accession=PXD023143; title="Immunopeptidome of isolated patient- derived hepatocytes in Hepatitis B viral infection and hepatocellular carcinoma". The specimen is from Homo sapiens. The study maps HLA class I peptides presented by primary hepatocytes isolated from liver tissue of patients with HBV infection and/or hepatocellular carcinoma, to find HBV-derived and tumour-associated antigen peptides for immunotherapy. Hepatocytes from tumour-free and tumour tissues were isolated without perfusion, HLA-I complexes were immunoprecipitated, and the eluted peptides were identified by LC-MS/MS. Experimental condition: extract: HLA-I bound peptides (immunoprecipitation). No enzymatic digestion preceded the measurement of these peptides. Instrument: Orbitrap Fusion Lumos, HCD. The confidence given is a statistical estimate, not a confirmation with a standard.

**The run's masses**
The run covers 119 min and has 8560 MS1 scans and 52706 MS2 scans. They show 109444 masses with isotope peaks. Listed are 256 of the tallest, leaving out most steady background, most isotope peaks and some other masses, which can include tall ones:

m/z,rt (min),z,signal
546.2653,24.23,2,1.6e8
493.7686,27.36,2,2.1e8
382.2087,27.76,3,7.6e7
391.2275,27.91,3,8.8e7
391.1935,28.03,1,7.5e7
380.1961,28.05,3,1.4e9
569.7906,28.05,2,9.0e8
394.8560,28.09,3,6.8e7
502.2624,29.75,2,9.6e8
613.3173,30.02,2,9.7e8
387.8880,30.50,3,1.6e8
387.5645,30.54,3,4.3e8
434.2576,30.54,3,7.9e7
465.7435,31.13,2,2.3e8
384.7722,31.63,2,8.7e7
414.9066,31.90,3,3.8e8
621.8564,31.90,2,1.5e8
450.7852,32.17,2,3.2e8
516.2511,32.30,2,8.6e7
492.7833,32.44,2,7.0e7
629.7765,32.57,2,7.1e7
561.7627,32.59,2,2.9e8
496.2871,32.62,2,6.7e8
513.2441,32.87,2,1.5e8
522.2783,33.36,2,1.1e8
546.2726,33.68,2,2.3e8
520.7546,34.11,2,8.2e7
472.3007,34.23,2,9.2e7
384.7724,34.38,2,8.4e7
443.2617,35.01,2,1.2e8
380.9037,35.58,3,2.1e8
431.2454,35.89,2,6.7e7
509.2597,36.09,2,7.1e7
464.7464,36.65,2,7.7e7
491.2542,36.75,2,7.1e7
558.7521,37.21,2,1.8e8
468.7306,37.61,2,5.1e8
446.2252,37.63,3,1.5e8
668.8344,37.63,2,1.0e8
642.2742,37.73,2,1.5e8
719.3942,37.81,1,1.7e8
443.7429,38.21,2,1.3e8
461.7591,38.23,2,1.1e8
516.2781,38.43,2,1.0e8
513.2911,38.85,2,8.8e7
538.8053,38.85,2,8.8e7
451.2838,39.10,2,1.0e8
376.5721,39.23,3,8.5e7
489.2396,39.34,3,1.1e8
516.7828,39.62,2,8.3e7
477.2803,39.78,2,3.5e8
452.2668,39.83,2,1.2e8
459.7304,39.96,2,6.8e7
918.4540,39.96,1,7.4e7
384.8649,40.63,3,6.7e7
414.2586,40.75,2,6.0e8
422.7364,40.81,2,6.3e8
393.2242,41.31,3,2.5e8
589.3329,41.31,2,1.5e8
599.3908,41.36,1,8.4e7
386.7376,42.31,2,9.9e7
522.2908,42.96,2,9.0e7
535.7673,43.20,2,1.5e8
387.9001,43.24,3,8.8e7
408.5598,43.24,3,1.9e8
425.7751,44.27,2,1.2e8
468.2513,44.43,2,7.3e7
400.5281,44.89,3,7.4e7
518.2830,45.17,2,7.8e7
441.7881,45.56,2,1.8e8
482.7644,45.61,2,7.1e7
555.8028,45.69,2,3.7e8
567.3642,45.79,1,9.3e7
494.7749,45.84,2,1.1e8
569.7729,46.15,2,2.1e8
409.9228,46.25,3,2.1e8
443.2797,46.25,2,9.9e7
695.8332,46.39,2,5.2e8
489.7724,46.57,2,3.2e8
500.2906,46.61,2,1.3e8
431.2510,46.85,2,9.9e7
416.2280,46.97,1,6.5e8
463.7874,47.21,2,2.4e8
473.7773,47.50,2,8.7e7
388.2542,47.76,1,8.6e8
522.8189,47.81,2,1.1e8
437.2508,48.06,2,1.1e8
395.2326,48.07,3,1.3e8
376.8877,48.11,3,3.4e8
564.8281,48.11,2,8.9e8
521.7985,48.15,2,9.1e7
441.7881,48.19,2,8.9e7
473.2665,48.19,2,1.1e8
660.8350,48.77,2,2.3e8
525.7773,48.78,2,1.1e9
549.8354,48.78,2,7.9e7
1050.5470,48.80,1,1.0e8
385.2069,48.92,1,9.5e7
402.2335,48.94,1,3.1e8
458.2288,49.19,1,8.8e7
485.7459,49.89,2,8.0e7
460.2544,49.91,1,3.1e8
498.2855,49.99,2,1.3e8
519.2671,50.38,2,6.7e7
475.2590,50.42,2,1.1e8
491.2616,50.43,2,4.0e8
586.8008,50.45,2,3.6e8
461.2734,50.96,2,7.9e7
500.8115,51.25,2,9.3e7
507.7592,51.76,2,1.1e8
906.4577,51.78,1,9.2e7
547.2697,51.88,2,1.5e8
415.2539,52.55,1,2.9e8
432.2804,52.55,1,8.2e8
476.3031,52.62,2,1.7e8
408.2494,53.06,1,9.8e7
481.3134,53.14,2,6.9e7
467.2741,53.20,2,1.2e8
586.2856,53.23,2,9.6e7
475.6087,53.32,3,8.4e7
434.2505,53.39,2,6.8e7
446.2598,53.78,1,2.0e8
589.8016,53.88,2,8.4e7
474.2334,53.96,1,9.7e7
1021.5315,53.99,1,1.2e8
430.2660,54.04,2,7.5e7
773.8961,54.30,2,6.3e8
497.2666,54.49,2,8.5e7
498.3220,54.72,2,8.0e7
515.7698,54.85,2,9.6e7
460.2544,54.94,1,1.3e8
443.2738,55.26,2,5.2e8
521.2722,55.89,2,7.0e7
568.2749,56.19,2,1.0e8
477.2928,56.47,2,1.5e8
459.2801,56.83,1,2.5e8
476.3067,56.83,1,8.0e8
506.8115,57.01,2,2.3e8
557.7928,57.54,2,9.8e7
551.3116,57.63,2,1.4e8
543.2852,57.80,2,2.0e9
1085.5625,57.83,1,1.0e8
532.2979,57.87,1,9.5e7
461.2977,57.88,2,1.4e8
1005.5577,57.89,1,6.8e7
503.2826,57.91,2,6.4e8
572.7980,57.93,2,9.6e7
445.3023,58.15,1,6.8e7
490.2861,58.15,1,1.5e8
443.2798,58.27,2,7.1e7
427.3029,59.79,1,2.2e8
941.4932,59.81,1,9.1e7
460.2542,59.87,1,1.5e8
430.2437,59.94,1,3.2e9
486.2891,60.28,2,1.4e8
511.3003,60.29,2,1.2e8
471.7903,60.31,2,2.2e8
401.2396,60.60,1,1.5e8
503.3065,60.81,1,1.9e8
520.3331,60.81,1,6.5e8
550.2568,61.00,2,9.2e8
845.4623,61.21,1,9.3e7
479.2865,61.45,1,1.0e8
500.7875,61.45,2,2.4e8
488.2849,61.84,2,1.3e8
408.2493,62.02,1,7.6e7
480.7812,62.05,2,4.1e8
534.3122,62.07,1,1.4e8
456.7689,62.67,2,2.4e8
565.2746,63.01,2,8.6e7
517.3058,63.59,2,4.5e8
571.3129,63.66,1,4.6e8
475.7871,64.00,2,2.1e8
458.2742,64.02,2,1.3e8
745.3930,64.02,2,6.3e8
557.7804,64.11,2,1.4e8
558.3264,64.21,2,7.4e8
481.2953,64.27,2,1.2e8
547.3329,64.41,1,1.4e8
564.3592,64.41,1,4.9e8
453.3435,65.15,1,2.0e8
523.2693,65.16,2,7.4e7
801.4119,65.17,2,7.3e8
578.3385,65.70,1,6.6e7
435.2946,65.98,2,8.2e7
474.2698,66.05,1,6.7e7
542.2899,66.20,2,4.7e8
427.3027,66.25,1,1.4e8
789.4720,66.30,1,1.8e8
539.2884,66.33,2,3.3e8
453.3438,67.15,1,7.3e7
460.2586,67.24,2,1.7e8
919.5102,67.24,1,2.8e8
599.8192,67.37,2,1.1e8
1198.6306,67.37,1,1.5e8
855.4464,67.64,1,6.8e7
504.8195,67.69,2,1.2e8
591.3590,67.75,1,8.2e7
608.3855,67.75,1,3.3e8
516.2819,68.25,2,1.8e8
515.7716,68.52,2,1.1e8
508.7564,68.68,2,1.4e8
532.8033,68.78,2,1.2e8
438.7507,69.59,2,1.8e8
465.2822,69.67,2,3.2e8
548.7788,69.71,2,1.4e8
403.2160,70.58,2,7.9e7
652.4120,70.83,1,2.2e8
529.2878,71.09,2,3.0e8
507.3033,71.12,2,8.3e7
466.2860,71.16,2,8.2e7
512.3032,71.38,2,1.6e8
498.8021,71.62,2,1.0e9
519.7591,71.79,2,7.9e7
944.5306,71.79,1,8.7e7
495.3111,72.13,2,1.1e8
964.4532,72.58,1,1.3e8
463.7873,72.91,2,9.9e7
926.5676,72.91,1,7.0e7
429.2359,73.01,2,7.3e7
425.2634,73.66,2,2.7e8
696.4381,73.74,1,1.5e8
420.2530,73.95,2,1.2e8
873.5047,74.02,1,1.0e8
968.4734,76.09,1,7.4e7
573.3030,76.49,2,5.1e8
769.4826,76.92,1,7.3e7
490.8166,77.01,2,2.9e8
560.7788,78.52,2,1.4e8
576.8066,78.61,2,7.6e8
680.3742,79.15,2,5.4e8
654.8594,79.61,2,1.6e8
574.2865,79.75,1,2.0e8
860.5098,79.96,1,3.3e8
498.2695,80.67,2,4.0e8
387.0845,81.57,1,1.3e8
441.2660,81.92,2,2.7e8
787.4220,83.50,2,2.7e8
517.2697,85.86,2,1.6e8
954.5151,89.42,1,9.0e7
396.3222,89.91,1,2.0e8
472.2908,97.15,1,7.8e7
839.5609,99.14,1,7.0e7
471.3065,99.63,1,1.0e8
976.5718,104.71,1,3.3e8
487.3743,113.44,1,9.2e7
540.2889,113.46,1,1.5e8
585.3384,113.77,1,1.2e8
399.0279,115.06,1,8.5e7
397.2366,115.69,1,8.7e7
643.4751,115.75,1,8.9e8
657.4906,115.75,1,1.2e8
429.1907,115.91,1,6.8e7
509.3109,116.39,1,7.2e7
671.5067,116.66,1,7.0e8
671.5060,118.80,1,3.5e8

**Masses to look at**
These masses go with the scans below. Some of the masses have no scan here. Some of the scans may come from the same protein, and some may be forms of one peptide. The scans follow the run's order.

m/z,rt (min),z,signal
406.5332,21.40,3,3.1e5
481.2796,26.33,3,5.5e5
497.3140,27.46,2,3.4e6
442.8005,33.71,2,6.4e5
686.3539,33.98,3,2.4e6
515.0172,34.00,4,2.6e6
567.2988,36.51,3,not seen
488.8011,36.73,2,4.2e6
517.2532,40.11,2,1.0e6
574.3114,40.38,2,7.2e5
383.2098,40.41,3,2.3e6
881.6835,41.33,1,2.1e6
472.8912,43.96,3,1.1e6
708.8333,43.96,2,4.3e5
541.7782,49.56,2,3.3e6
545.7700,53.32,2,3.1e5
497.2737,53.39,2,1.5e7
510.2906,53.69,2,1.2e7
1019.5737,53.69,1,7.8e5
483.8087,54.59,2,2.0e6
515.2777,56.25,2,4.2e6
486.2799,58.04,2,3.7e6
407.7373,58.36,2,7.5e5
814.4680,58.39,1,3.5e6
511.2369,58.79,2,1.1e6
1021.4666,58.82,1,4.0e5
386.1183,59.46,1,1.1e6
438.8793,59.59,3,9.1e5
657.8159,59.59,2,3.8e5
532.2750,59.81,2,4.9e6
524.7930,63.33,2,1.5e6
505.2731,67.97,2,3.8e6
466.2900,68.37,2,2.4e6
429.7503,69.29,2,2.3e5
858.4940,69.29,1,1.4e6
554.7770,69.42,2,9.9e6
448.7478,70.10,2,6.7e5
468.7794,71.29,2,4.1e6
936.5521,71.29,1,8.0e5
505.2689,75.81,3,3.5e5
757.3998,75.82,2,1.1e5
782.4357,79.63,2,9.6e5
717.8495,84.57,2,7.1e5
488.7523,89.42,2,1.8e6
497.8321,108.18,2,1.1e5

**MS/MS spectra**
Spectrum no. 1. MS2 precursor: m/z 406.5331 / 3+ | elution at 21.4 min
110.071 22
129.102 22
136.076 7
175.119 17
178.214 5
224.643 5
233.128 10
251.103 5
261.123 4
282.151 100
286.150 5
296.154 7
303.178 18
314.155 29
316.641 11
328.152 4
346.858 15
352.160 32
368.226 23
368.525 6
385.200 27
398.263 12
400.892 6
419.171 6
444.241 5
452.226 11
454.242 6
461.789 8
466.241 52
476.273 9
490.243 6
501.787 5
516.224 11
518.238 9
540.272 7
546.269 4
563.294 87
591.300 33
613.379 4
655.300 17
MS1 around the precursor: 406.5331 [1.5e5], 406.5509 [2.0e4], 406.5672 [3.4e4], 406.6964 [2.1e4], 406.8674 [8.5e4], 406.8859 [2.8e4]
Peak assignments: [(175.119, "y1"), (303.178, "y2"), (466.241, "y3"), (563.294, "y4"), (282.151, "y4²⁺"), (419.171, "b3"), (518.238, "b4"), (655.300, "b5"), (328.152, "b5²⁺"), (286.150, "y2-NH3"), (546.269, "y4-NH3"), (454.242, "b4-CH4SO"), (591.300, "b5-CH4SO"), (490.243, "a4"), (385.200, "parent-CH4SO³⁺"), (233.128, "PY-CO internal"), (261.123, "PY internal"), (540.272, "M[Oxidation]RVH internal"), (110.071, "H immonium"), (136.076, "Y immonium")]
Peptide matches:
#1 DM[Oxidation]RVHPYQR, probability 99%
Source protein: KH domain-containing RNA-binding protein QKI (QKI, Q96PU8)

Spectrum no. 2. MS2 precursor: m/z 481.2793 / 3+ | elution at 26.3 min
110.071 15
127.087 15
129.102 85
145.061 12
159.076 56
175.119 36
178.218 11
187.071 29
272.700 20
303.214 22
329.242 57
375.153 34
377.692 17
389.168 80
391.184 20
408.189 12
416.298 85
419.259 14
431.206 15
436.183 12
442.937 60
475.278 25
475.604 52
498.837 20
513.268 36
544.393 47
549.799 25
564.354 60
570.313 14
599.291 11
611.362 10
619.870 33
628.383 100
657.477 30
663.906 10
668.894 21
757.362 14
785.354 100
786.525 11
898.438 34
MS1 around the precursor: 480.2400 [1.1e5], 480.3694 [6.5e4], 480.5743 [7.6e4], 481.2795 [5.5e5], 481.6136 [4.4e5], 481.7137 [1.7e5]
Peak assignments: [(175.119, "y1"), (303.214, "y2"), (416.298, "y3"), (544.393, "y4"), (272.700, "y4²⁺"), (657.477, "y5"), (329.242, "y5²⁺"), (786.525, "y6"), (564.354, "y9²⁺"), (628.383, "y10²⁺"), (419.259, "y10³⁺"), (663.906, "y11²⁺"), (442.937, "y11³⁺"), (187.071, "b2"), (785.354, "b7"), (898.438, "b8"), (570.313, "b10²⁺"), (619.870, "y10-NH3²⁺"), (159.076, "a2"), (757.362, "a7"), (475.278, "parent-H2O³⁺"), (475.604, "parent-NH3³⁺")]
Peptide matches:
#1 DAQNRAEIKLKR, probability 99%
Source protein: KH domain-containing RNA-binding protein QKI (QKI, Q96PU8)

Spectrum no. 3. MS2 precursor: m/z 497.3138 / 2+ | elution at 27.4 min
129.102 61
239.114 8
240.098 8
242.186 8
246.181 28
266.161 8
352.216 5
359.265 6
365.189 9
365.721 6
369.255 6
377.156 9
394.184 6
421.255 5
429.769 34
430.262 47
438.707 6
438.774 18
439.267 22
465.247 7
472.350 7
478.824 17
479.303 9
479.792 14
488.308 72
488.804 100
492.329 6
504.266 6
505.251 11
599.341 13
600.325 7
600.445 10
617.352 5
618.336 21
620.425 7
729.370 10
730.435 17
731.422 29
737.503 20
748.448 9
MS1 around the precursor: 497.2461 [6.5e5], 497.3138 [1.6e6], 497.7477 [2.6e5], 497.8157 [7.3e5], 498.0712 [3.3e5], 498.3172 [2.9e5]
Peak assignments: [(246.181, "y2"), (359.265, "y3"), (472.350, "y4"), (600.445, "y5"), (737.503, "y6"), (369.255, "y6²⁺"), (394.184, "b3"), (748.448, "b6"), (438.774, "b7²⁺"), (239.114, "b2-H2O"), (240.098, "b2-NH3"), (377.156, "b3-NH3"), (504.266, "b4-H2O"), (505.251, "b4-NH3"), (617.352, "b5-H2O"), (618.336, "b5-NH3"), (730.435, "b6-H2O"), (731.422, "b6-NH3"), (365.721, "b6-H2O²⁺"), (429.769, "b7-H2O²⁺"), (430.262, "b7-NH3²⁺"), (488.308, "parent-H2O²⁺"), (488.804, "parent-NH3²⁺"), (242.186, "KL internal"), (266.161, "HK internal"), (492.329, "HKLL internal")]
Peptide matches:
#1 QQHKLLKV, probability 99%
Source protein: Endoplasmin (HSP90B1, P14625) (or a close relative)

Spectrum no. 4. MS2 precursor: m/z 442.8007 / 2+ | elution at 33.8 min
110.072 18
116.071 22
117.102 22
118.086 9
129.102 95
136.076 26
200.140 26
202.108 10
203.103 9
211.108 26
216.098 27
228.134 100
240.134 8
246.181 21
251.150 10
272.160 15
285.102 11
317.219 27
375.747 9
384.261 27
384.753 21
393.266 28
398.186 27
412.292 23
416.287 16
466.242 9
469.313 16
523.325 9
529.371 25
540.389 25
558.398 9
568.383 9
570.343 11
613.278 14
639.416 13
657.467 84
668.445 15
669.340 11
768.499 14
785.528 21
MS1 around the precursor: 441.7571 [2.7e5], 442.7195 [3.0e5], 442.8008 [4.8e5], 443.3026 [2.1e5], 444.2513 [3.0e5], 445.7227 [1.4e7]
Peak assignments: [(118.086, "y1"), (246.181, "y2"), (317.219, "y3"), (416.287, "y4"), (529.371, "y5"), (657.467, "y6"), (785.528, "y7"), (393.266, "y7²⁺"), (228.134, "b2"), (469.313, "b4"), (568.383, "b5"), (639.416, "b6"), (384.261, "b7²⁺"), (768.499, "y7-NH3"), (384.753, "y7-NH3²⁺"), (211.108, "b2-NH3"), (375.747, "b7-NH3²⁺"), (200.140, "a2"), (540.389, "a5"), (412.292, "KLVA internal")]
Peptide matches:
#1 VQKLVAKV, probability 99%
Source protein: Caskin-2 (CASKIN2, Q8WXE0)

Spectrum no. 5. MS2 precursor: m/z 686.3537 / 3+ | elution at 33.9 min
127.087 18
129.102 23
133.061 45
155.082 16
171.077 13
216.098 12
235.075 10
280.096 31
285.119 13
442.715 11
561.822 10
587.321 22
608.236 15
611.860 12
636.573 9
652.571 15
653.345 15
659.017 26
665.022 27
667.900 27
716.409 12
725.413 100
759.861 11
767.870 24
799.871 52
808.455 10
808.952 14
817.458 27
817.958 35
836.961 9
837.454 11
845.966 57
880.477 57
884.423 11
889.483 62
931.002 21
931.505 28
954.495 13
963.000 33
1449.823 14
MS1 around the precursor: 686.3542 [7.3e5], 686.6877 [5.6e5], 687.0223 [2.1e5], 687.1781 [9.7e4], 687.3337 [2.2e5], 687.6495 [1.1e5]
Peak assignments: [(133.061, "y1"), (280.096, "y2"), (608.236, "y6"), (155.082, "b2"), (561.822, "b10²⁺"), (667.900, "b12²⁺"), (1449.823, "b13"), (725.413, "b13²⁺"), (817.458, "b15²⁺"), (845.966, "b16²⁺"), (889.483, "b17²⁺"), (963.000, "b18²⁺"), (216.098, "y2-CH4SO"), (716.409, "b13-H2O²⁺"), (808.455, "b15-H2O²⁺"), (836.961, "b16-H2O²⁺"), (837.454, "b16-NH3²⁺"), (880.477, "b17-H2O²⁺"), (954.495, "b18-NH3²⁺"), (127.087, "a2"), (665.022, "parent-CH4SO³⁺"), (235.075, "SM[Oxidation] internal"), (808.952, "b15-H2O²⁺ M+1"), (817.958, "b15²⁺ M+1")]
Peptide matches:
#1 GPGEQQKRKIVLDPSGSM[Oxidation]N, probability 90%
Source protein: Complement factor B (CFB, P00751)

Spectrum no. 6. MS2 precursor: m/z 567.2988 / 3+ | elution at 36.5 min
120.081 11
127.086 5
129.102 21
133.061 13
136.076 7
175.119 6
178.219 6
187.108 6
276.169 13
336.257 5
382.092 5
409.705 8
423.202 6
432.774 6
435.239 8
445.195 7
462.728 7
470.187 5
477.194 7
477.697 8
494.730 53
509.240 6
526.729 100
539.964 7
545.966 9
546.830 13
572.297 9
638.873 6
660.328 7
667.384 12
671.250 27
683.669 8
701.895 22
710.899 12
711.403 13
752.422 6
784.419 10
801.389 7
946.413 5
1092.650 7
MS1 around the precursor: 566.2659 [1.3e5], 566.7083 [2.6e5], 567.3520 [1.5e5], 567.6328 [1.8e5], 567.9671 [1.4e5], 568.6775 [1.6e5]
Compared with scan 5, the neutral mass is about 357.16 Da lighter. Shared peaks include scan 5's y1. Moved by the same mass, divided by the ion's charge: that scan's b13 to 1092.650 (b9 here), b13²⁺ to 546.830 (b9²⁺ here), b15²⁺ to 638.873 (b11²⁺ here), b16²⁺ to 667.384 (b12²⁺ here), b17²⁺ to 710.899 (b13²⁺ here).
Peak assignments: [(133.061, "y1"), (432.774, "b7²⁺"), (1092.650, "b9"), (546.830, "b9²⁺"), (638.873, "b11²⁺"), (667.384, "b12²⁺"), (710.899, "b13²⁺"), (784.419, "b14²⁺"), (701.895, "b13-H2O²⁺"), (545.966, "parent-CH4SO³⁺"), (711.403, "b13²⁺ M+1")]
Peptide matches:
#1 [Gln->pyro-Glu]-QQKRKIVLDPSGSM[Oxidation]N, probability 90%
Source protein: Complement factor B (CFB, P00751)

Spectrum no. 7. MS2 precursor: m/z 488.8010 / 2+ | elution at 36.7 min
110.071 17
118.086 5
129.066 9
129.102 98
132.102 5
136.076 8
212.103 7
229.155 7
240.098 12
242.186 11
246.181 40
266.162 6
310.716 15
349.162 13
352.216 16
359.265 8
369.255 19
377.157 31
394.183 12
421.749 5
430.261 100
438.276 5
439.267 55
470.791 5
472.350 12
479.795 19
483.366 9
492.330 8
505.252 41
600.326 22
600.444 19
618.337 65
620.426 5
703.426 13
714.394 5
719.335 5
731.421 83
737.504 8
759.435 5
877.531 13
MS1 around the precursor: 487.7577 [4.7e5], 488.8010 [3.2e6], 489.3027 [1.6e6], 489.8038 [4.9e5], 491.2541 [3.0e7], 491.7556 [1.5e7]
Against scan 3, the neutral mass is about 17.03 Da lighter. Recurring here: that scan's y2, y3, y4, y5, y6 and y6²⁺. Shifted by that mass, divided by the ion's charge: that scan's b3 to 377.157, b6 to 731.421, b7²⁺ to 430.261.
Peak assignments: [(118.086, "y1"), (246.181, "y2"), (359.265, "y3"), (472.350, "y4"), (600.444, "y5"), (737.504, "y6"), (369.255, "y6²⁺"), (240.098, "b2"), (377.157, "b3"), (505.252, "b4"), (618.337, "b5"), (731.421, "b6"), (430.261, "b7²⁺"), (229.155, "y2-NH3"), (600.326, "b5-H2O"), (714.394, "b6-NH3"), (421.749, "b7-NH3²⁺"), (212.103, "a2"), (349.162, "a3"), (703.426, "a6"), (479.795, "parent-H2O²⁺"), (242.186, "KL internal"), (266.162, "HK internal"), (483.366, "KLLK internal"), (492.330, "HKLL internal"), (110.071, "H immonium")]
Peptide matches:
#1 [Gln->pyro-Glu]-QQHKLLKV, probability 99%
Source protein: Endoplasmin (HSP90B1, P14625) (or a close relative)

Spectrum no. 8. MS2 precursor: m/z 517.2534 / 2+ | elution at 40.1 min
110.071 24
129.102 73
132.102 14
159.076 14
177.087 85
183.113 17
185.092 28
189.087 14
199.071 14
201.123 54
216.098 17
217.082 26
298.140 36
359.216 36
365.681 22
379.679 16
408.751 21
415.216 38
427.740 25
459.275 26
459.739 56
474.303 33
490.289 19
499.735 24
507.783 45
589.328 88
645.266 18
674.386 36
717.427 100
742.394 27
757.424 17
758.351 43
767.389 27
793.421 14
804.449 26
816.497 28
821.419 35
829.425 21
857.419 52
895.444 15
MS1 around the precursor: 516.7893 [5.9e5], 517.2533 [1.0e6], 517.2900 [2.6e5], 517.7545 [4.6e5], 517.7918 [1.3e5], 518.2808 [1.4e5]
Peak assignments: [(177.087, "y2"), (674.386, "y6"), (821.419, "y7"), (459.739, "y8²⁺"), (645.266, "b5"), (758.351, "b6"), (379.679, "b6²⁺"), (857.419, "b7"), (159.076, "y2-H2O"), (757.424, "y7-CH4SO"), (427.740, "y8-CH4SO²⁺"), (793.421, "b7-CH4SO"), (185.092, "a2"), (829.425, "a7"), (742.394, "PM[Oxidation]ERLV internal")]
Peptide matches:
#1 DPM[Oxidation]ERLVSA, probability 99%
Source protein: Carbohydrate sulfotransferase 9 (CHST9, Q7L1S5)

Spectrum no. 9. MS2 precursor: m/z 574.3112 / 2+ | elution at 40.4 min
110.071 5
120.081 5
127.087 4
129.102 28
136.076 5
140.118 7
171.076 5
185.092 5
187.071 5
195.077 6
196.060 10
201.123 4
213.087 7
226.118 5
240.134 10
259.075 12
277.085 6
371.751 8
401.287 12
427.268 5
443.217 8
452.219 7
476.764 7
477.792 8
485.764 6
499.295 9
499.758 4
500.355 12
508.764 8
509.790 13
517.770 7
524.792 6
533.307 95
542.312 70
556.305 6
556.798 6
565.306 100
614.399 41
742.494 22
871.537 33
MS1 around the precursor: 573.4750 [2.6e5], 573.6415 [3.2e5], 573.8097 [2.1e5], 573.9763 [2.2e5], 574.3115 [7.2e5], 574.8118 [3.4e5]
Peak assignments: [(401.287, "y3"), (500.355, "y4"), (614.399, "y5"), (742.494, "y6"), (371.751, "y6²⁺"), (871.537, "y7"), (509.790, "y8²⁺"), (277.085, "b2"), (452.219, "b7²⁺"), (508.764, "b8²⁺"), (427.268, "y7-H2O²⁺"), (477.792, "y8-CH4SO²⁺"), (213.087, "b2-CH4SO"), (259.075, "b2-H2O"), (443.217, "b7-H2O²⁺"), (499.758, "b8-H2O²⁺"), (542.312, "parent-CH4SO²⁺"), (565.306, "parent-H2O²⁺")]
Peptide matches:
#1 EM[Oxidation]EKNVRLL, probability 99%
Source protein: Docking protein 4 (DOK4, Q8TEW6)

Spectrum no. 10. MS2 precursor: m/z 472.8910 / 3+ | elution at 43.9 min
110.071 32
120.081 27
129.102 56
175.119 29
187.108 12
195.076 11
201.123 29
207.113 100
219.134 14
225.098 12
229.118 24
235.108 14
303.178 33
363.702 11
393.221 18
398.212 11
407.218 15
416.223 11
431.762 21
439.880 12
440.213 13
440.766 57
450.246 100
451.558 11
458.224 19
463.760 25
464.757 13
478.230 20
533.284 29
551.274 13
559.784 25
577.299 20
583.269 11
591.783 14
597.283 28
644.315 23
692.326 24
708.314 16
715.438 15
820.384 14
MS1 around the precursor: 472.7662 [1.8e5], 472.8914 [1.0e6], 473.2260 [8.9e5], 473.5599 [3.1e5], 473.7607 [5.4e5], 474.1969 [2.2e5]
Peak assignments: [(175.119, "y1"), (303.178, "y2"), (450.246, "y3"), (597.283, "y4"), (591.783, "y9²⁺"), (235.108, "b2"), (478.230, "b4"), (577.299, "b5"), (692.326, "b6"), (820.384, "b7"), (533.284, "y4-CH4SO"), (708.314, "y5-NH3"), (559.784, "y9-CH4SO²⁺"), (583.269, "y9-NH3²⁺"), (207.113, "a2"), (451.558, "parent-CH4SO³⁺"), (458.224, "KDVD internal"), (120.081, "F immonium")]
Peptide matches:
#1 SFKDVDQM[Oxidation]FQR, probability 99%
Source protein: Guanylate-binding protein 2 (GBP2, P32456)

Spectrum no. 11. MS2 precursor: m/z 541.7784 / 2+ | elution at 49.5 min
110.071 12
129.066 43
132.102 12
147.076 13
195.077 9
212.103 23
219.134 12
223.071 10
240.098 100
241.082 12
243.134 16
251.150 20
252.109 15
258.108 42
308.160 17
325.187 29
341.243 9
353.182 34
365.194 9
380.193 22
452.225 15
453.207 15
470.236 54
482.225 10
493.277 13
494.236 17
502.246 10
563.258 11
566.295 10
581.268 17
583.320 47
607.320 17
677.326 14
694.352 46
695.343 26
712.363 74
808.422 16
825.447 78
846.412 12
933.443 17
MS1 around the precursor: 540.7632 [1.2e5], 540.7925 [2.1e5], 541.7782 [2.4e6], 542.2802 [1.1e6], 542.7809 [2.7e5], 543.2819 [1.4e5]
Peak assignments: [(132.102, "y1"), (219.134, "y2"), (470.236, "y4"), (583.320, "y5"), (712.363, "y6"), (825.447, "y7"), (258.108, "b2"), (452.225, "y4-H2O"), (453.207, "y4-NH3"), (566.295, "y5-NH3"), (694.352, "y6-H2O"), (695.343, "y6-NH3"), (808.422, "y7-NH3"), (240.098, "b2-H2O"), (241.082, "b2-NH3"), (353.182, "b3-H2O"), (482.225, "b4-H2O"), (846.412, "b7-H2O"), (933.443, "b8-H2O"), (243.134, "IE internal"), (251.150, "LH internal"), (252.109, "HN internal"), (365.194, "LHN internal"), (380.193, "ELH internal"), (493.277, "IELH internal"), (494.236, "ELHN internal"), (110.071, "H immonium")]
Peptide matches:
#1 EQIELHNSI, probability 99%
Source protein: Translation machinery-associated protein 16 (TMA16, Q96EY4)

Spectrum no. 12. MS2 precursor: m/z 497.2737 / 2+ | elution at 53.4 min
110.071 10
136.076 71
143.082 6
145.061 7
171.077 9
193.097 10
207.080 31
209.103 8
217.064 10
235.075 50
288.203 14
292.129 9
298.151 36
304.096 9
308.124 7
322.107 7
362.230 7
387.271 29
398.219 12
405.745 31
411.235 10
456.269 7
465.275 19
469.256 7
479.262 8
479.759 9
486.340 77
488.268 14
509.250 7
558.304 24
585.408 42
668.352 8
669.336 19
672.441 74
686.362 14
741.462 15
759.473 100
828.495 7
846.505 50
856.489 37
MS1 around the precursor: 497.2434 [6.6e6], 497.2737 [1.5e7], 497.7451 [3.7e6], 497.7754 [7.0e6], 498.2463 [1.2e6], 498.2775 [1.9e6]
Peak assignments: [(288.203, "y2"), (387.271, "y3"), (486.340, "y4"), (585.408, "y5"), (672.441, "y6"), (759.473, "y7"), (846.505, "y8"), (235.075, "b2"), (322.107, "b3"), (741.462, "y7-H2O"), (828.495, "y8-H2O"), (171.077, "b2-CH4SO"), (217.064, "b2-H2O"), (304.096, "b3-H2O"), (207.080, "a2"), (465.275, "parent-CH4SO²⁺"), (488.268, "parent-H2O²⁺")]
Peptide matches:
#1 M[Oxidation]SSSVVVRL, probability 99%
Source protein: Bridge-like lipid transfer protein family member 3B (BLTP3B, A0JNW5)
Probable second peptide in the scan: SGYQFIHAA, charge 2, m/z 497.24; its peaks: b2 145.061, y3 298.151, b3 308.124, y4 411.235, y5 558.304, y6 686.362

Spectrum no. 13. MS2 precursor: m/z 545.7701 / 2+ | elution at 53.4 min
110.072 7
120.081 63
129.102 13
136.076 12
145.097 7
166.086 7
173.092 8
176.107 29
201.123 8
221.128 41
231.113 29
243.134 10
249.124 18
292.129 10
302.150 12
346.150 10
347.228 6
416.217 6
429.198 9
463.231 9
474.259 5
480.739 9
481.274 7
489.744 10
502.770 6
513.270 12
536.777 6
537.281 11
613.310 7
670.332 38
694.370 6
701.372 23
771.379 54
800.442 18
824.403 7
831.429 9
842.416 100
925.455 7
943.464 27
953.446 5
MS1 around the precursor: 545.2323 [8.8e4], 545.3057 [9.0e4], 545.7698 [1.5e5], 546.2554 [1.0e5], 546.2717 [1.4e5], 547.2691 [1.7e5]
Peak assignments: [(166.086, "y1"), (613.310, "y4"), (670.332, "y5"), (771.379, "y6"), (842.416, "y7"), (943.464, "y8"), (249.124, "b2"), (925.455, "b8"), (463.231, "b8²⁺"), (824.403, "y7-H2O"), (231.113, "b2-H2O"), (302.150, "b3-H2O"), (221.128, "a2"), (145.097, "TA-CO internal"), (173.092, "TA internal"), (120.081, "F immonium"), (136.076, "Y immonium")]
Peptide matches:
#1 FTATGQRYF, probability 99%
Source protein: WW domain-containing transcription regulator protein 1 (WWTR1, Q9GZV5)

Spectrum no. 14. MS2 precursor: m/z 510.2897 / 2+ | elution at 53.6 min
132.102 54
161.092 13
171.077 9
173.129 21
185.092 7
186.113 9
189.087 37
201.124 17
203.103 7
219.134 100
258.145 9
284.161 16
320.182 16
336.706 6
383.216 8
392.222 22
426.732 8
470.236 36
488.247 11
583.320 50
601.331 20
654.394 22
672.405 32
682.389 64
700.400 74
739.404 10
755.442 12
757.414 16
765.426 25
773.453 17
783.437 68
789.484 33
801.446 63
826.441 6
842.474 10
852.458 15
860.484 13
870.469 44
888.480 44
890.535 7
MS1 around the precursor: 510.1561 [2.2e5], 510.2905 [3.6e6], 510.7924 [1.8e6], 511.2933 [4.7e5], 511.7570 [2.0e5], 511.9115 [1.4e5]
Peak assignments: [(132.102, "y1"), (219.134, "y2"), (320.182, "y3"), (789.484, "y7"), (890.535, "y8"), (488.247, "b4"), (601.331, "b5"), (700.400, "b6"), (801.446, "b7"), (888.480, "b8"), (201.124, "y2-H2O"), (470.236, "b4-H2O"), (583.320, "b5-H2O"), (682.389, "b6-H2O"), (783.437, "b7-H2O"), (392.222, "b7-H2O²⁺"), (870.469, "b8-H2O"), (203.103, "a2"), (672.405, "a6"), (773.453, "a7"), (860.484, "a8"), (161.092, "TS-CO internal"), (171.077, "TS-H2O internal"), (189.087, "TS internal")]
Peptide matches:
#1 ETTRLVTSL, probability 99%
Source protein: Transport and Golgi organization protein 1 homolog (MIA3, Q5JRA6)

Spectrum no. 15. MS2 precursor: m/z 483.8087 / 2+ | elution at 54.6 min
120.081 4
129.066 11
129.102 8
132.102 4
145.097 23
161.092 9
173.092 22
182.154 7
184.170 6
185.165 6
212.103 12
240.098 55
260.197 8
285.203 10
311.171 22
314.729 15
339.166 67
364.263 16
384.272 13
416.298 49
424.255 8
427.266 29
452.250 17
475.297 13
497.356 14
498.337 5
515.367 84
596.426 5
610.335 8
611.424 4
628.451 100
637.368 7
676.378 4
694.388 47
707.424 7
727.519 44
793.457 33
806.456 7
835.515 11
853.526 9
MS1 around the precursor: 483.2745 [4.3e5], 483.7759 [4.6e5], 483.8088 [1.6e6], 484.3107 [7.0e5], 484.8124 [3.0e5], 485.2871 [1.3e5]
Peak assignments: [(132.102, "y1"), (260.197, "y2"), (416.298, "y3"), (515.367, "y4"), (628.451, "y5"), (314.729, "y5²⁺"), (727.519, "y6"), (364.263, "y6²⁺"), (240.098, "b2"), (339.166, "b3"), (452.250, "b4"), (707.424, "b6"), (835.515, "b7"), (497.356, "y4-H2O"), (498.337, "y4-NH3"), (611.424, "y5-NH3"), (212.103, "a2"), (311.171, "a3"), (424.255, "a4"), (475.297, "parent-NH3²⁺"), (285.203, "RK internal"), (384.272, "VRK internal")]
Peptide matches:
#1 [Gln->pyro-Glu]-QQVLVRKL, probability 99%
Source protein: Retinol dehydrogenase 11 (RDH11, Q8TC12)

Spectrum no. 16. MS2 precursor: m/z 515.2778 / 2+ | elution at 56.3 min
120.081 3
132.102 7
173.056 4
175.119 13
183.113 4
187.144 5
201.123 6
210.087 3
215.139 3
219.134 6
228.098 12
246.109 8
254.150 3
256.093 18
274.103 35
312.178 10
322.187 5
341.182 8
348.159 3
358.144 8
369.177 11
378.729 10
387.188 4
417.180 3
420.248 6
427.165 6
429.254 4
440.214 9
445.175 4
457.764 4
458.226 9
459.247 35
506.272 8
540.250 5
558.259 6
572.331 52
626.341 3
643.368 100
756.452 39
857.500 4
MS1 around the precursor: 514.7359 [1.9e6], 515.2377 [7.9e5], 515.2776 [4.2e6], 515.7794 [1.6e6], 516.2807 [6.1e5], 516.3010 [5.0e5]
Peak assignments: [(175.119, "y1"), (312.178, "y2"), (459.247, "y3"), (572.331, "y4"), (643.368, "y5"), (322.187, "y5²⁺"), (756.452, "y6"), (378.729, "y6²⁺"), (857.500, "y7"), (429.254, "y7²⁺"), (457.764, "y8²⁺"), (173.056, "b2"), (274.103, "b3"), (387.188, "b4"), (458.226, "b5"), (626.341, "y5-NH3"), (420.248, "y7-H2O²⁺"), (256.093, "b3-H2O"), (369.177, "b4-H2O"), (440.214, "b5-H2O"), (246.109, "a3"), (506.272, "parent-H2O²⁺"), (187.144, "TL-CO internal"), (215.139, "TL internal"), (120.081, "F immonium")]
Peptide matches:
#1 DGTLAIFHR, probability 99%
Source protein: C-Jun-amino-terminal kinase-interacting protein 4 (SPAG9, O60271) (or a close relative)

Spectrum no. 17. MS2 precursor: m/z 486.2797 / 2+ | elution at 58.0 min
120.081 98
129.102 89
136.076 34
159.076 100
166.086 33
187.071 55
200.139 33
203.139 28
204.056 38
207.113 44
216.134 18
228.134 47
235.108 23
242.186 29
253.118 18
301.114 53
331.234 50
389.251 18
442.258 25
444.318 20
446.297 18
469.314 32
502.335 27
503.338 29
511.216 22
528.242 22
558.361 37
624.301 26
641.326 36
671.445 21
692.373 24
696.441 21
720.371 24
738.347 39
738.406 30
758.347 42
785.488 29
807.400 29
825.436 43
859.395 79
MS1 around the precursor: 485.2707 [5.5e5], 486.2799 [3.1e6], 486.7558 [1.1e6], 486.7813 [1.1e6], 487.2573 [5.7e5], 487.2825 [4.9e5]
Peak assignments: [(203.139, "y2"), (331.234, "y3"), (444.318, "y4"), (558.361, "y5"), (671.445, "y6"), (785.488, "y7"), (187.071, "b2"), (301.114, "b3"), (528.242, "b5"), (641.326, "b6"), (511.216, "b5-NH3"), (624.301, "b6-NH3"), (159.076, "a2"), (469.314, "LNIK internal")]
Peptide matches:
#1 DANLNIKIA, probability 99%
Source protein: Serine/threonine-protein kinase SIK3 (SIK3, Q9Y2K2)

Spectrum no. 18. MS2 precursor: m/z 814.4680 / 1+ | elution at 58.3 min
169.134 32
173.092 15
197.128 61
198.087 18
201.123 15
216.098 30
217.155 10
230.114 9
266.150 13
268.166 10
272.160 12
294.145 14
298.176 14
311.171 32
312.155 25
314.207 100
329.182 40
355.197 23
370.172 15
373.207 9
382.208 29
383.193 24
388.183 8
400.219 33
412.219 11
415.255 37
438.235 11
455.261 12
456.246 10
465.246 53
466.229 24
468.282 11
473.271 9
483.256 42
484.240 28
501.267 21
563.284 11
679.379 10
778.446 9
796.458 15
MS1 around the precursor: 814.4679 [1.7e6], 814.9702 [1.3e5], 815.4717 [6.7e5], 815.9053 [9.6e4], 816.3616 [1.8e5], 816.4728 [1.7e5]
Peak assignments: [(217.155, "y2"), (314.207, "y3"), (415.255, "y4"), (216.098, "b2"), (329.182, "b3"), (400.219, "b4"), (501.267, "b5"), (468.282, "y5-H2O"), (382.208, "b4-H2O"), (383.193, "b4-NH3"), (483.256, "b5-H2O"), (484.240, "b5-NH3"), (679.379, "b7-H2O"), (473.271, "a5"), (796.458, "parent-H2O"), (169.134, "PV-CO internal"), (173.092, "AT internal"), (197.128, "PV internal"), (201.123, "SL internal"), (272.160, "SLA internal"), (298.176, "TPV internal"), (373.207, "SLAT internal")]
Peptide matches:
#1 QSLATPVV, probability 99%
Source protein: Myocyte-specific enhancer factor 2C (MEF2C, Q06413)

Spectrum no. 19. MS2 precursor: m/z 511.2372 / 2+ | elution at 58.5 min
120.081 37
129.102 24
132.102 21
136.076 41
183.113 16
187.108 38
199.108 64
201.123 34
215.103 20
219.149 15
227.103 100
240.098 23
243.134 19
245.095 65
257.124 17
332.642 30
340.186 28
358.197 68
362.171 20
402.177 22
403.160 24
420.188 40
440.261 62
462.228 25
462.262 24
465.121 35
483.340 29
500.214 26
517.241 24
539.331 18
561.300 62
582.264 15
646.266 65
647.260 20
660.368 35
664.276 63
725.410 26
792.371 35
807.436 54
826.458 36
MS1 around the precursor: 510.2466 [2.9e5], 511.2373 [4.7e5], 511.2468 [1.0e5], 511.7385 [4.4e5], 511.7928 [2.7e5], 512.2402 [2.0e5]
Peak assignments: [(132.102, "y1"), (358.197, "y3"), (257.124, "b2"), (420.188, "b3"), (517.241, "b4"), (664.276, "b5"), (243.134, "y2-H2O"), (340.186, "y3-H2O"), (240.098, "b2-NH3"), (402.177, "b3-H2O"), (403.160, "b3-NH3"), (500.214, "b4-NH3"), (646.266, "b5-H2O"), (136.076, "Y immonium")]
Peptide matches:
#1 QQYPM[Oxidation]PEL, probability 99%
Source protein: Granule associated Rac and RHOG effector protein 1 (GARRE1, O15063)

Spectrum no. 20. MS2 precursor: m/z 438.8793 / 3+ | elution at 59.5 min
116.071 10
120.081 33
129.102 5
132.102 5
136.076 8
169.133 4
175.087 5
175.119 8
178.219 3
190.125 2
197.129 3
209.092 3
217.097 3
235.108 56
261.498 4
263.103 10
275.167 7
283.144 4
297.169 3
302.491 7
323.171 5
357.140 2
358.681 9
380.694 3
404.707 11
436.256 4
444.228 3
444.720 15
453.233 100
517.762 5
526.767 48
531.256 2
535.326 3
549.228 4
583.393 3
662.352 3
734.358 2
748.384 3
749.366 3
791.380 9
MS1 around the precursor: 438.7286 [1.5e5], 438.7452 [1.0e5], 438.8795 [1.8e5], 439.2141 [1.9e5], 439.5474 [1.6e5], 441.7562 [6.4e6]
Peak assignments: [(175.119, "y1"), (275.167, "y4²⁺"), (404.707, "y7²⁺"), (453.233, "y8²⁺"), (302.491, "y8³⁺"), (526.767, "y9²⁺"), (263.103, "b2"), (734.358, "y6-NH3"), (791.380, "y7-NH3"), (444.228, "y8-H2O²⁺"), (444.720, "y8-NH3²⁺"), (517.762, "y9-H2O²⁺"), (235.108, "a2"), (357.140, "PGSD internal"), (120.081, "F immonium")]
Peptide matches:
#1 DFFPGSDRFAR, probability 99%
Source protein: PRA1 family protein 3 (ARL6IP5, O75915)

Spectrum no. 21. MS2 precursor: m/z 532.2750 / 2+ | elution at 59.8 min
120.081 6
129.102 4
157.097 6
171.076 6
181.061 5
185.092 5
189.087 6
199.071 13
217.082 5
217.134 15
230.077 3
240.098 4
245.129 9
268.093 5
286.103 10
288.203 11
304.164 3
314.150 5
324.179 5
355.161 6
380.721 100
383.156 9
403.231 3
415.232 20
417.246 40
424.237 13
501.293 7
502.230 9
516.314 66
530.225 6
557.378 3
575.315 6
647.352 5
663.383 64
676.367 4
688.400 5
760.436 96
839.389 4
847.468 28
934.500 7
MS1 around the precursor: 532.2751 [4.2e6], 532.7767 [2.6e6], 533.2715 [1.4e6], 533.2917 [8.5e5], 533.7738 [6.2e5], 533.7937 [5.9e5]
Peak assignments: [(288.203, "y2"), (417.246, "y3"), (516.314, "y4"), (663.383, "y5"), (760.436, "y6"), (380.721, "y6²⁺"), (847.468, "y7"), (424.237, "y7²⁺"), (934.500, "y8"), (217.082, "b2"), (415.232, "y7-H2O²⁺"), (199.071, "b2-H2O"), (286.103, "b3-H2O"), (383.156, "b4-H2O"), (530.225, "b5-H2O"), (189.087, "a2"), (157.097, "SP-CO internal"), (185.092, "SP internal"), (217.134, "PF-CO internal"), (245.129, "PF internal"), (120.081, "F immonium")]
Peptide matches:
#1 ESSPFVERL, probability 99%
Source protein: Endoplasmin (HSP90B1, P14625)

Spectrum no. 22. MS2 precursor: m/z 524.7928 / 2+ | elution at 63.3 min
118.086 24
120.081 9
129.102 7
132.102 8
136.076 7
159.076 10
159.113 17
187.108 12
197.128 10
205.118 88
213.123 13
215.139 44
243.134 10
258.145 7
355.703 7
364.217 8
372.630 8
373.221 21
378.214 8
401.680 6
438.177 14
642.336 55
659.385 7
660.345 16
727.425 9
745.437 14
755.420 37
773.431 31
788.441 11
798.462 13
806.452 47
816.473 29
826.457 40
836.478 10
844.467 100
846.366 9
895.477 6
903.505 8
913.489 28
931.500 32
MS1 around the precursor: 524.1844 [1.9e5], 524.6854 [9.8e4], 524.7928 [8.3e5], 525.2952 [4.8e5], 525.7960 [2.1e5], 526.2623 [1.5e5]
Peak assignments: [(118.086, "y1"), (205.118, "y2"), (659.385, "y6"), (806.452, "y7"), (243.134, "b2"), (660.345, "b5"), (773.431, "b6"), (844.467, "b7"), (931.500, "b8"), (187.108, "y2-H2O"), (258.145, "y3-H2O"), (788.441, "y7-H2O"), (642.336, "b5-H2O"), (755.420, "b6-H2O"), (378.214, "b6-H2O²⁺"), (826.457, "b7-H2O"), (913.489, "b8-H2O"), (215.139, "a2"), (745.437, "a6"), (816.473, "a7"), (903.505, "a8"), (159.076, "AS internal"), (120.081, "F immonium")]
Peptide matches:
#1 EIFRNLASV, probability 99%
Source protein: Zinc finger protein 670 (ZNF670, Q9BS34)

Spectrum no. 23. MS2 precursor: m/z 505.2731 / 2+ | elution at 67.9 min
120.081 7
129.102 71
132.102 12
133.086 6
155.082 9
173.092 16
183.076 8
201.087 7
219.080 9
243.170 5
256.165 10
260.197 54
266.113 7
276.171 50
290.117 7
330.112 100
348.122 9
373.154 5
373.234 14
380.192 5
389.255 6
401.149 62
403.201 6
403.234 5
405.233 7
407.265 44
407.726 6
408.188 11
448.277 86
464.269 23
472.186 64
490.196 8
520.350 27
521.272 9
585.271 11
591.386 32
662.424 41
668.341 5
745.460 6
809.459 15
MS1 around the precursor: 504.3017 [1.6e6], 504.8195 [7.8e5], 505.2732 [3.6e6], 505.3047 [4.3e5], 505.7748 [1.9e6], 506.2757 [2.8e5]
Peak assignments: [(132.102, "y1"), (260.197, "y2"), (407.265, "y3"), (520.350, "y4"), (591.386, "y5"), (662.424, "y6"), (809.459, "y7"), (405.233, "y7²⁺"), (201.087, "b2"), (348.122, "b3"), (490.196, "b5"), (243.170, "y2-NH3"), (389.255, "y3-H2O"), (745.460, "y7-CH4SO"), (373.234, "y7-CH4SO²⁺"), (183.076, "b2-H2O"), (330.112, "b3-H2O"), (401.149, "b4-H2O"), (472.186, "b5-H2O"), (585.271, "b6-H2O"), (173.092, "a2"), (219.080, "AM[Oxidation] internal"), (256.165, "AAI internal"), (276.171, "FK internal"), (290.117, "AM[Oxidation]A internal"), (403.201, "M[Oxidation]AAI internal"), (403.234, "AAIF internal"), (120.081, "F immonium")]
Peptide matches:
#1 EAM[Oxidation]AAIFKI, probability 99%
Source protein: Mitogen-activated protein kinase kinase kinase 2 (MAP3K2, Q9Y2U5) (or a close relative)

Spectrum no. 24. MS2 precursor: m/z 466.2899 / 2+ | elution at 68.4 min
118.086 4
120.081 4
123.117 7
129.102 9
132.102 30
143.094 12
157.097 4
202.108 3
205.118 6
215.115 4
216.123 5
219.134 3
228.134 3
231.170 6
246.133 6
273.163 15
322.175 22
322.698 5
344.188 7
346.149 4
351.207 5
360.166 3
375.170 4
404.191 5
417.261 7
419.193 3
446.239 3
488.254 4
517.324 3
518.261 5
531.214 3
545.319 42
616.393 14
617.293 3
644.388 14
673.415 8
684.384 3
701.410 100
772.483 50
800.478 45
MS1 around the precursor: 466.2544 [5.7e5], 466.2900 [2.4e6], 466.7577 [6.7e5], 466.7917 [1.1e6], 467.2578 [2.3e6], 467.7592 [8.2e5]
Peak assignments: [(132.102, "y1"), (231.170, "y2"), (417.261, "b3"), (545.319, "b4"), (273.163, "b4²⁺"), (644.388, "b5"), (322.698, "b5²⁺"), (701.410, "b6"), (351.207, "b6²⁺"), (800.478, "b7"), (684.384, "b6-NH3"), (517.324, "a4"), (616.393, "a5"), (673.415, "a6"), (772.483, "a7"), (129.102, "VG-CO internal"), (157.097, "VG internal"), (228.134, "QV internal"), (120.081, "F immonium")]
Peptide matches:
#1 RFIQVGVI, probability 90%
Source protein: Complement factor B (CFB, P00751)

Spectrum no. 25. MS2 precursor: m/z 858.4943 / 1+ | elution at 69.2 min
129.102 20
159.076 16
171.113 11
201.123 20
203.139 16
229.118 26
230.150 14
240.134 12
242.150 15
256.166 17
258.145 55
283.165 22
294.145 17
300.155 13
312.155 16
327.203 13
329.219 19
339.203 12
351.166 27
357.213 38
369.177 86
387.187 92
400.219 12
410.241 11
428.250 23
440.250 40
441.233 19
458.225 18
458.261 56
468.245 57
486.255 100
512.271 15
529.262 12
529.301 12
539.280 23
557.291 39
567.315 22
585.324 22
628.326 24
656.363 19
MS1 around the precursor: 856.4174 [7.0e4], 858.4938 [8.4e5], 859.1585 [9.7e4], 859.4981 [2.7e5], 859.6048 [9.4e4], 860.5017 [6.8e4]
Peak assignments: [(203.139, "y2"), (229.118, "b2"), (387.187, "b4"), (486.255, "b5"), (585.324, "b6"), (656.363, "b7"), (256.166, "y3-H2O"), (369.177, "b4-H2O"), (468.245, "b5-H2O"), (567.315, "b6-H2O"), (201.123, "a2"), (458.261, "a5"), (159.076, "TG internal"), (171.113, "VA internal"), (240.134, "VTG-H2O internal"), (242.150, "VAA internal"), (258.145, "VTG internal"), (327.203, "GVVA internal"), (357.213, "VTGV internal")]
Peptide matches:
#1 EVTGVVAAL, probability 95%
Source protein: E3 ubiquitin-protein ligase RNF10 (RNF10, Q8N5U6)

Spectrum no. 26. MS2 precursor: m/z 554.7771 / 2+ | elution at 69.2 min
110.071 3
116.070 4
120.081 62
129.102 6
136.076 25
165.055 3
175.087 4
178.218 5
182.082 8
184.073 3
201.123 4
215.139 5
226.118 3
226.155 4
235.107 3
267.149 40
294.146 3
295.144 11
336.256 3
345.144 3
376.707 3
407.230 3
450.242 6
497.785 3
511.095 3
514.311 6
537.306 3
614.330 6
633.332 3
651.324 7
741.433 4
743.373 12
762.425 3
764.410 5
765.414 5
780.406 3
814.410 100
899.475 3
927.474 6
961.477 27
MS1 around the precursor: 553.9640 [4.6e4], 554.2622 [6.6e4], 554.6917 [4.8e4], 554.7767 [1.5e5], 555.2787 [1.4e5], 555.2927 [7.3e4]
Peak assignments: [(182.082, "y1"), (345.144, "y2"), (614.330, "y4"), (743.373, "y5"), (814.410, "y6"), (961.477, "y7"), (295.144, "b2"), (651.324, "b5"), (764.410, "b6"), (927.474, "b7"), (267.149, "a2"), (899.475, "a7"), (120.081, "F immonium"), (136.076, "Y immonium")]
Peptide matches:
#1 FFAERLYY, probability 99%
Source protein: Annexin A7 (ANXA7, P20073)

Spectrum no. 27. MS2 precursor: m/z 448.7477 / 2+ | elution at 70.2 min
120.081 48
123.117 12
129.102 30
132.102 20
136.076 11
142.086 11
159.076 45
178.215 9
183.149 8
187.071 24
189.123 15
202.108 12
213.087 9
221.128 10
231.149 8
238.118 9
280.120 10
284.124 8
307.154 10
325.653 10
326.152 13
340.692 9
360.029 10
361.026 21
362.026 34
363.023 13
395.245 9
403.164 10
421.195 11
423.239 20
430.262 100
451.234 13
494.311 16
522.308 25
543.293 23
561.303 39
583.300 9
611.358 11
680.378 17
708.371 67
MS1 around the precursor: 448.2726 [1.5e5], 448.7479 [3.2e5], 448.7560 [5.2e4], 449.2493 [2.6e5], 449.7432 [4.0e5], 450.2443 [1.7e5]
Peak assignments: [(189.123, "y2"), (611.358, "y5"), (187.071, "b2"), (561.303, "b5"), (708.371, "b6"), (543.293, "b5-H2O"), (159.076, "a2"), (680.378, "a6"), (423.239, "KFF internal"), (522.308, "VKFF internal"), (120.081, "F immonium")]
Peptide matches:
#1 DAVKFFVA, probability 95%
Source protein: C-Jun-amino-terminal kinase-interacting protein 4 (SPAG9, O60271)

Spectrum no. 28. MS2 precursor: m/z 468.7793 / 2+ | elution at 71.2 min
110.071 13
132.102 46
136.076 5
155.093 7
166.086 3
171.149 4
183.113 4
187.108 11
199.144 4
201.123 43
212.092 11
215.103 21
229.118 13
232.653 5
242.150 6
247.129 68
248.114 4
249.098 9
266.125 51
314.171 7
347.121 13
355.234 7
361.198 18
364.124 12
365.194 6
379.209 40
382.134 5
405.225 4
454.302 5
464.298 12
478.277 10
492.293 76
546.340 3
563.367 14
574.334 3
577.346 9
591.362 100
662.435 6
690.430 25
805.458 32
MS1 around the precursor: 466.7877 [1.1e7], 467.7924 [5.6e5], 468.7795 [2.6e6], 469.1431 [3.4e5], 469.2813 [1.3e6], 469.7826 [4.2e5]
Peak assignments: [(132.102, "y1"), (247.129, "y2"), (266.125, "b2"), (379.209, "b3"), (492.293, "b4"), (591.362, "b5"), (690.430, "b6"), (805.458, "b7"), (229.118, "y2-H2O"), (248.114, "b2-H2O"), (249.098, "b2-NH3"), (361.198, "b3-H2O"), (574.334, "b5-NH3"), (464.298, "a4"), (563.367, "a5"), (662.435, "a6"), (171.149, "VV-CO internal"), (187.108, "VD-CO internal"), (199.144, "VV internal"), (215.103, "VD internal"), (242.150, "QL internal"), (314.171, "VVD internal"), (355.234, "QLI internal"), (454.302, "QLIV internal"), (110.071, "H immonium")]
Peptide matches:
#1 HQLIVVDI, probability 99%
Source protein: Eukaryotic elongation factor 2 kinase (EEF2K, O00418)

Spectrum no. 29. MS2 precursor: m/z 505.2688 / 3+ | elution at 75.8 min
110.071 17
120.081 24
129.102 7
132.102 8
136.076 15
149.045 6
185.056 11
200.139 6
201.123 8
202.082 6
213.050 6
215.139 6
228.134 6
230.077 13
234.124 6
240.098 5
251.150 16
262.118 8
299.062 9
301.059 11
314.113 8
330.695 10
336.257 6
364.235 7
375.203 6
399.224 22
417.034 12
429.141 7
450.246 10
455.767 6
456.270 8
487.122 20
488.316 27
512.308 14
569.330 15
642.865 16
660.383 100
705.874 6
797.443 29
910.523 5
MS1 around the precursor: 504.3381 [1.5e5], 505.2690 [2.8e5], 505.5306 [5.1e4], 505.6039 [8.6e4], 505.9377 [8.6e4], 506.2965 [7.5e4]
Peak assignments: [(450.246, "y3"), (660.383, "y5"), (330.695, "y5²⁺"), (797.443, "y6"), (399.224, "y6²⁺"), (910.523, "y7"), (455.767, "y7²⁺"), (512.308, "y8²⁺"), (569.330, "y9²⁺"), (642.865, "y10²⁺"), (230.077, "b2"), (213.050, "b2-NH3"), (202.082, "a2"), (200.139, "NL-CO internal"), (228.134, "NL internal"), (234.124, "NF-CO internal"), (251.150, "LH internal"), (262.118, "NF internal"), (364.235, "LLH internal"), (375.203, "FNL internal"), (110.071, "H immonium"), (120.081, "F immonium")]
Peptide matches:
#1 DNFNLLHPIFQR, probability 99%
Source protein: Bridge-like lipid transfer protein family member 3B (BLTP3B, A0JNW5)

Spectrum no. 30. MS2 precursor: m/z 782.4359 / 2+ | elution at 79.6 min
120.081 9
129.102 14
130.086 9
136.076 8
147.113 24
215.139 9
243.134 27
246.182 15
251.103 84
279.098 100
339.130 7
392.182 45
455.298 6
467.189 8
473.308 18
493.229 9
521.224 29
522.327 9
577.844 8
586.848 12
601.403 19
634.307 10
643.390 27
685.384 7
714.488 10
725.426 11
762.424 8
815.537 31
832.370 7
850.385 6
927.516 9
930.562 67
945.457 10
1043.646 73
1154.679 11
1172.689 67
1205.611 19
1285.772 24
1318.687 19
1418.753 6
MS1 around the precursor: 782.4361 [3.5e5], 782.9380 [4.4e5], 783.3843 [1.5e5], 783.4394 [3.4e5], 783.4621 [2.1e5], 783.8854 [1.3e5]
Peak assignments: [(147.113, "y1"), (246.182, "y2"), (473.308, "y4"), (601.403, "y5"), (714.488, "y6"), (815.537, "y7"), (930.562, "y8"), (1043.646, "y9"), (522.327, "y9²⁺"), (1172.689, "y10"), (586.848, "y10²⁺"), (1285.772, "y11"), (643.390, "y11²⁺"), (279.098, "b2"), (392.182, "b3"), (521.224, "b4"), (634.307, "b5"), (850.385, "b7"), (1205.611, "b10"), (1318.687, "b11"), (129.102, "y1-H2O"), (130.086, "y1-NH3"), (455.298, "y4-H2O"), (1154.679, "y10-H2O"), (577.844, "y10-H2O²⁺"), (832.370, "b7-H2O"), (945.457, "b8-H2O"), (251.103, "a2"), (493.229, "a4"), (215.139, "TI internal"), (243.134, "LE internal"), (136.076, "Y immonium")]
Peptide matches:
#1 DYLELDTIKNLVK, probability 99%
Source protein: Endoplasmin (HSP90B1, P14625)

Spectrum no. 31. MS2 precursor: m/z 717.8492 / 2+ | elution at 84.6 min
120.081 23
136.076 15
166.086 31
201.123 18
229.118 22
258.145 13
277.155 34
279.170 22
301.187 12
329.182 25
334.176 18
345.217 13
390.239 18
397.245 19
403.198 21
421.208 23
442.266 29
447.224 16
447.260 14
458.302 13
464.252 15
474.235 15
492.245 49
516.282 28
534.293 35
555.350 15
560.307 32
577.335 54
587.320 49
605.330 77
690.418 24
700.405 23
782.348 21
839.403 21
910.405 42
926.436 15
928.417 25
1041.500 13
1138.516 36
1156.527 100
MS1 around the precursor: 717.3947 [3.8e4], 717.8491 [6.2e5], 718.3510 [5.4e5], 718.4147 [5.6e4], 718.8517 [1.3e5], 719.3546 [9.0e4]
Peak assignments: [(166.086, "y1"), (279.170, "y2"), (928.417, "b8"), (1041.500, "b9"), (1156.527, "b10"), (782.348, "b7-H2O"), (910.405, "b8-H2O"), (1138.516, "b10-H2O"), (120.081, "F immonium")]
Peptide matches:
#1 ETSPHTFQLDLF, probability 90%
Source protein: Protein virilizer homolog (VIRMA, Q69YN4)

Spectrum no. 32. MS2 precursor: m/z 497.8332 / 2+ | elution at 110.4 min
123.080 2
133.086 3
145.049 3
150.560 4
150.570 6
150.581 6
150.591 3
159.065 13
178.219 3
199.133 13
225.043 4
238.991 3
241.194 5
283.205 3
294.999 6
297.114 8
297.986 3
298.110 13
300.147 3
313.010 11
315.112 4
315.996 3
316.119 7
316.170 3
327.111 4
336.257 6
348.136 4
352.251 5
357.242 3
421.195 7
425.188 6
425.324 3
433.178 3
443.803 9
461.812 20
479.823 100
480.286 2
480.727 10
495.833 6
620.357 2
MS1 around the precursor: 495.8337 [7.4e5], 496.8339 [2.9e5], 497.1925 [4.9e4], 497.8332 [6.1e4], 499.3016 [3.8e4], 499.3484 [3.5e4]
Peak assignments: -
Peptide matches: unidentified

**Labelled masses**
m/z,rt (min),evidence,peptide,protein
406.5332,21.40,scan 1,DM[Oxidation]RVHPYQR,QKI
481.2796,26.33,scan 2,DAQNRAEIKLKR,QKI
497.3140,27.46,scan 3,QQHKLLKV,HSP90B1 (or a close relative)
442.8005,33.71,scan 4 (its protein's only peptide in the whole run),VQKLVAKV,CASKIN2 (rests on one peptide)
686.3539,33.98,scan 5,GPGEQQKRKIVLDPSGSM[Oxidation]N,CFB
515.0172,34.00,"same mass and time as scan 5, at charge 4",GPGEQQKRKIVLDPSGSM[Oxidation]N,CFB
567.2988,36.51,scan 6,[Gln->pyro-Glu]-QQKRKIVLDPSGSM[Oxidation]N,CFB
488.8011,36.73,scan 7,[Gln->pyro-Glu]-QQHKLLKV,HSP90B1 (or a close relative)
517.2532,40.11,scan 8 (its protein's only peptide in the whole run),DPM[Oxidation]ERLVSA,CHST9 (rests on one peptide)
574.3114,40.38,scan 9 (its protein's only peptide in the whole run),EM[Oxidation]EKNVRLL,DOK4 (rests on one peptide)
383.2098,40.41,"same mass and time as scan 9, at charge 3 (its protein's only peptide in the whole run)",EM[Oxidation]EKNVRLL,DOK4 (rests on one peptide)
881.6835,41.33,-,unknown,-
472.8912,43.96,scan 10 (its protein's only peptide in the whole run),SFKDVDQM[Oxidation]FQR,GBP2 (rests on one peptide)
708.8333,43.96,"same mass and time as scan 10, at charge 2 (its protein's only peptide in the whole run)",SFKDVDQM[Oxidation]FQR,GBP2 (rests on one peptide)
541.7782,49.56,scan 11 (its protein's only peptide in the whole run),EQIELHNSI,TMA16 (rests on one peptide)
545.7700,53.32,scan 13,FTATGQRYF,WWTR1
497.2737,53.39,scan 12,M[Oxidation]SSSVVVRL,BLTP3B
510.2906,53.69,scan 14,ETTRLVTSL,MIA3
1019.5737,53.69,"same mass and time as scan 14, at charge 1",ETTRLVTSL,MIA3
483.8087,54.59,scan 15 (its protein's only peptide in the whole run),[Gln->pyro-Glu]-QQVLVRKL,RDH11 (rests on one peptide)
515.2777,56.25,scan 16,DGTLAIFHR,SPAG9 (or a close relative)
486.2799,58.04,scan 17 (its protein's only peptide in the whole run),DANLNIKIA,SIK3 (rests on one peptide)
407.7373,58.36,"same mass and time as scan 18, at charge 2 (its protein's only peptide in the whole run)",QSLATPVV,MEF2C (rests on one peptide)
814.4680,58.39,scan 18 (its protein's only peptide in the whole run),QSLATPVV,MEF2C (rests on one peptide)
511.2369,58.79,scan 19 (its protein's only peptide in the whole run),QQYPM[Oxidation]PEL,GARRE1 (rests on one peptide)
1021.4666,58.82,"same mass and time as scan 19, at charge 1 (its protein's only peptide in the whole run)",QQYPM[Oxidation]PEL,GARRE1 (rests on one peptide)
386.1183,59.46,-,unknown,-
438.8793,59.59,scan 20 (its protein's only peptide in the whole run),DFFPGSDRFAR,ARL6IP5 (rests on one peptide)
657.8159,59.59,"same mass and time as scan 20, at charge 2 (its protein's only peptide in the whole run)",DFFPGSDRFAR,ARL6IP5 (rests on one peptide)
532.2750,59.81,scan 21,ESSPFVERL,HSP90B1
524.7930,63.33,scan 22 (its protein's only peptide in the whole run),EIFRNLASV,ZNF670 (rests on one peptide)
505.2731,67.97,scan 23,EAM[Oxidation]AAIFKI,MAP3K2 (or a close relative)
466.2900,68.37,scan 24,RFIQVGVI,CFB
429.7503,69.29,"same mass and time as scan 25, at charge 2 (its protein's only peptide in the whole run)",EVTGVVAAL,RNF10 (rests on one peptide)
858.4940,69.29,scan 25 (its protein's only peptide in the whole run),EVTGVVAAL,RNF10 (rests on one peptide)
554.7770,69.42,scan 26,FFAERLYY,ANXA7
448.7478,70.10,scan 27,DAVKFFVA,SPAG9
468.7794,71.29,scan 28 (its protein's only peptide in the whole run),HQLIVVDI,EEF2K (rests on one peptide)
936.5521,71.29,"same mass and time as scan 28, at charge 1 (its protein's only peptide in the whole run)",HQLIVVDI,EEF2K (rests on one peptide)
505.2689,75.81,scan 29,DNFNLLHPIFQR,BLTP3B
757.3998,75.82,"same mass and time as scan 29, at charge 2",DNFNLLHPIFQR,BLTP3B
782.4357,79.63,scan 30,DYLELDTIKNLVK,HSP90B1
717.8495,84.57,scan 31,ETSPHTFQLDLF,VIRMA
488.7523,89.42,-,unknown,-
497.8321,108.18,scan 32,unknown,-

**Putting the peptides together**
- Scans 1 and 2: 2 peptides of KH domain-containing RNA-binding protein QKI (QKI, Q96PU8). These scans cover residues 159-170 and 322-330 of its 341 residues.
- Scans 3, 7, 21 and 30: 3 peptides of Endoplasmin (HSP90B1, P14625). These scans cover residues 257-269, 452-459 and 550-558 of its 803 residues. 1 of the peptides could also come from a close relative.
- Scans 5, 6 and 24: 3 peptides of Complement factor B (CFB, P00751). These scans cover residues 252-270 and 710-717 of its 764 residues.
- Scans 12 and 29: 2 peptides of Bridge-like lipid transfer protein family member 3B (BLTP3B, A0JNW5). These scans cover residues 454-462 and 648-659 of its 1464 residues.
- Scans 16 and 27: 2 peptides of C-Jun-amino-terminal kinase-interacting protein 4 (SPAG9, O60271). These scans cover residues 1019-1027 and 1224-1231 of its 1321 residues. 1 of the peptides could also come from a close relative.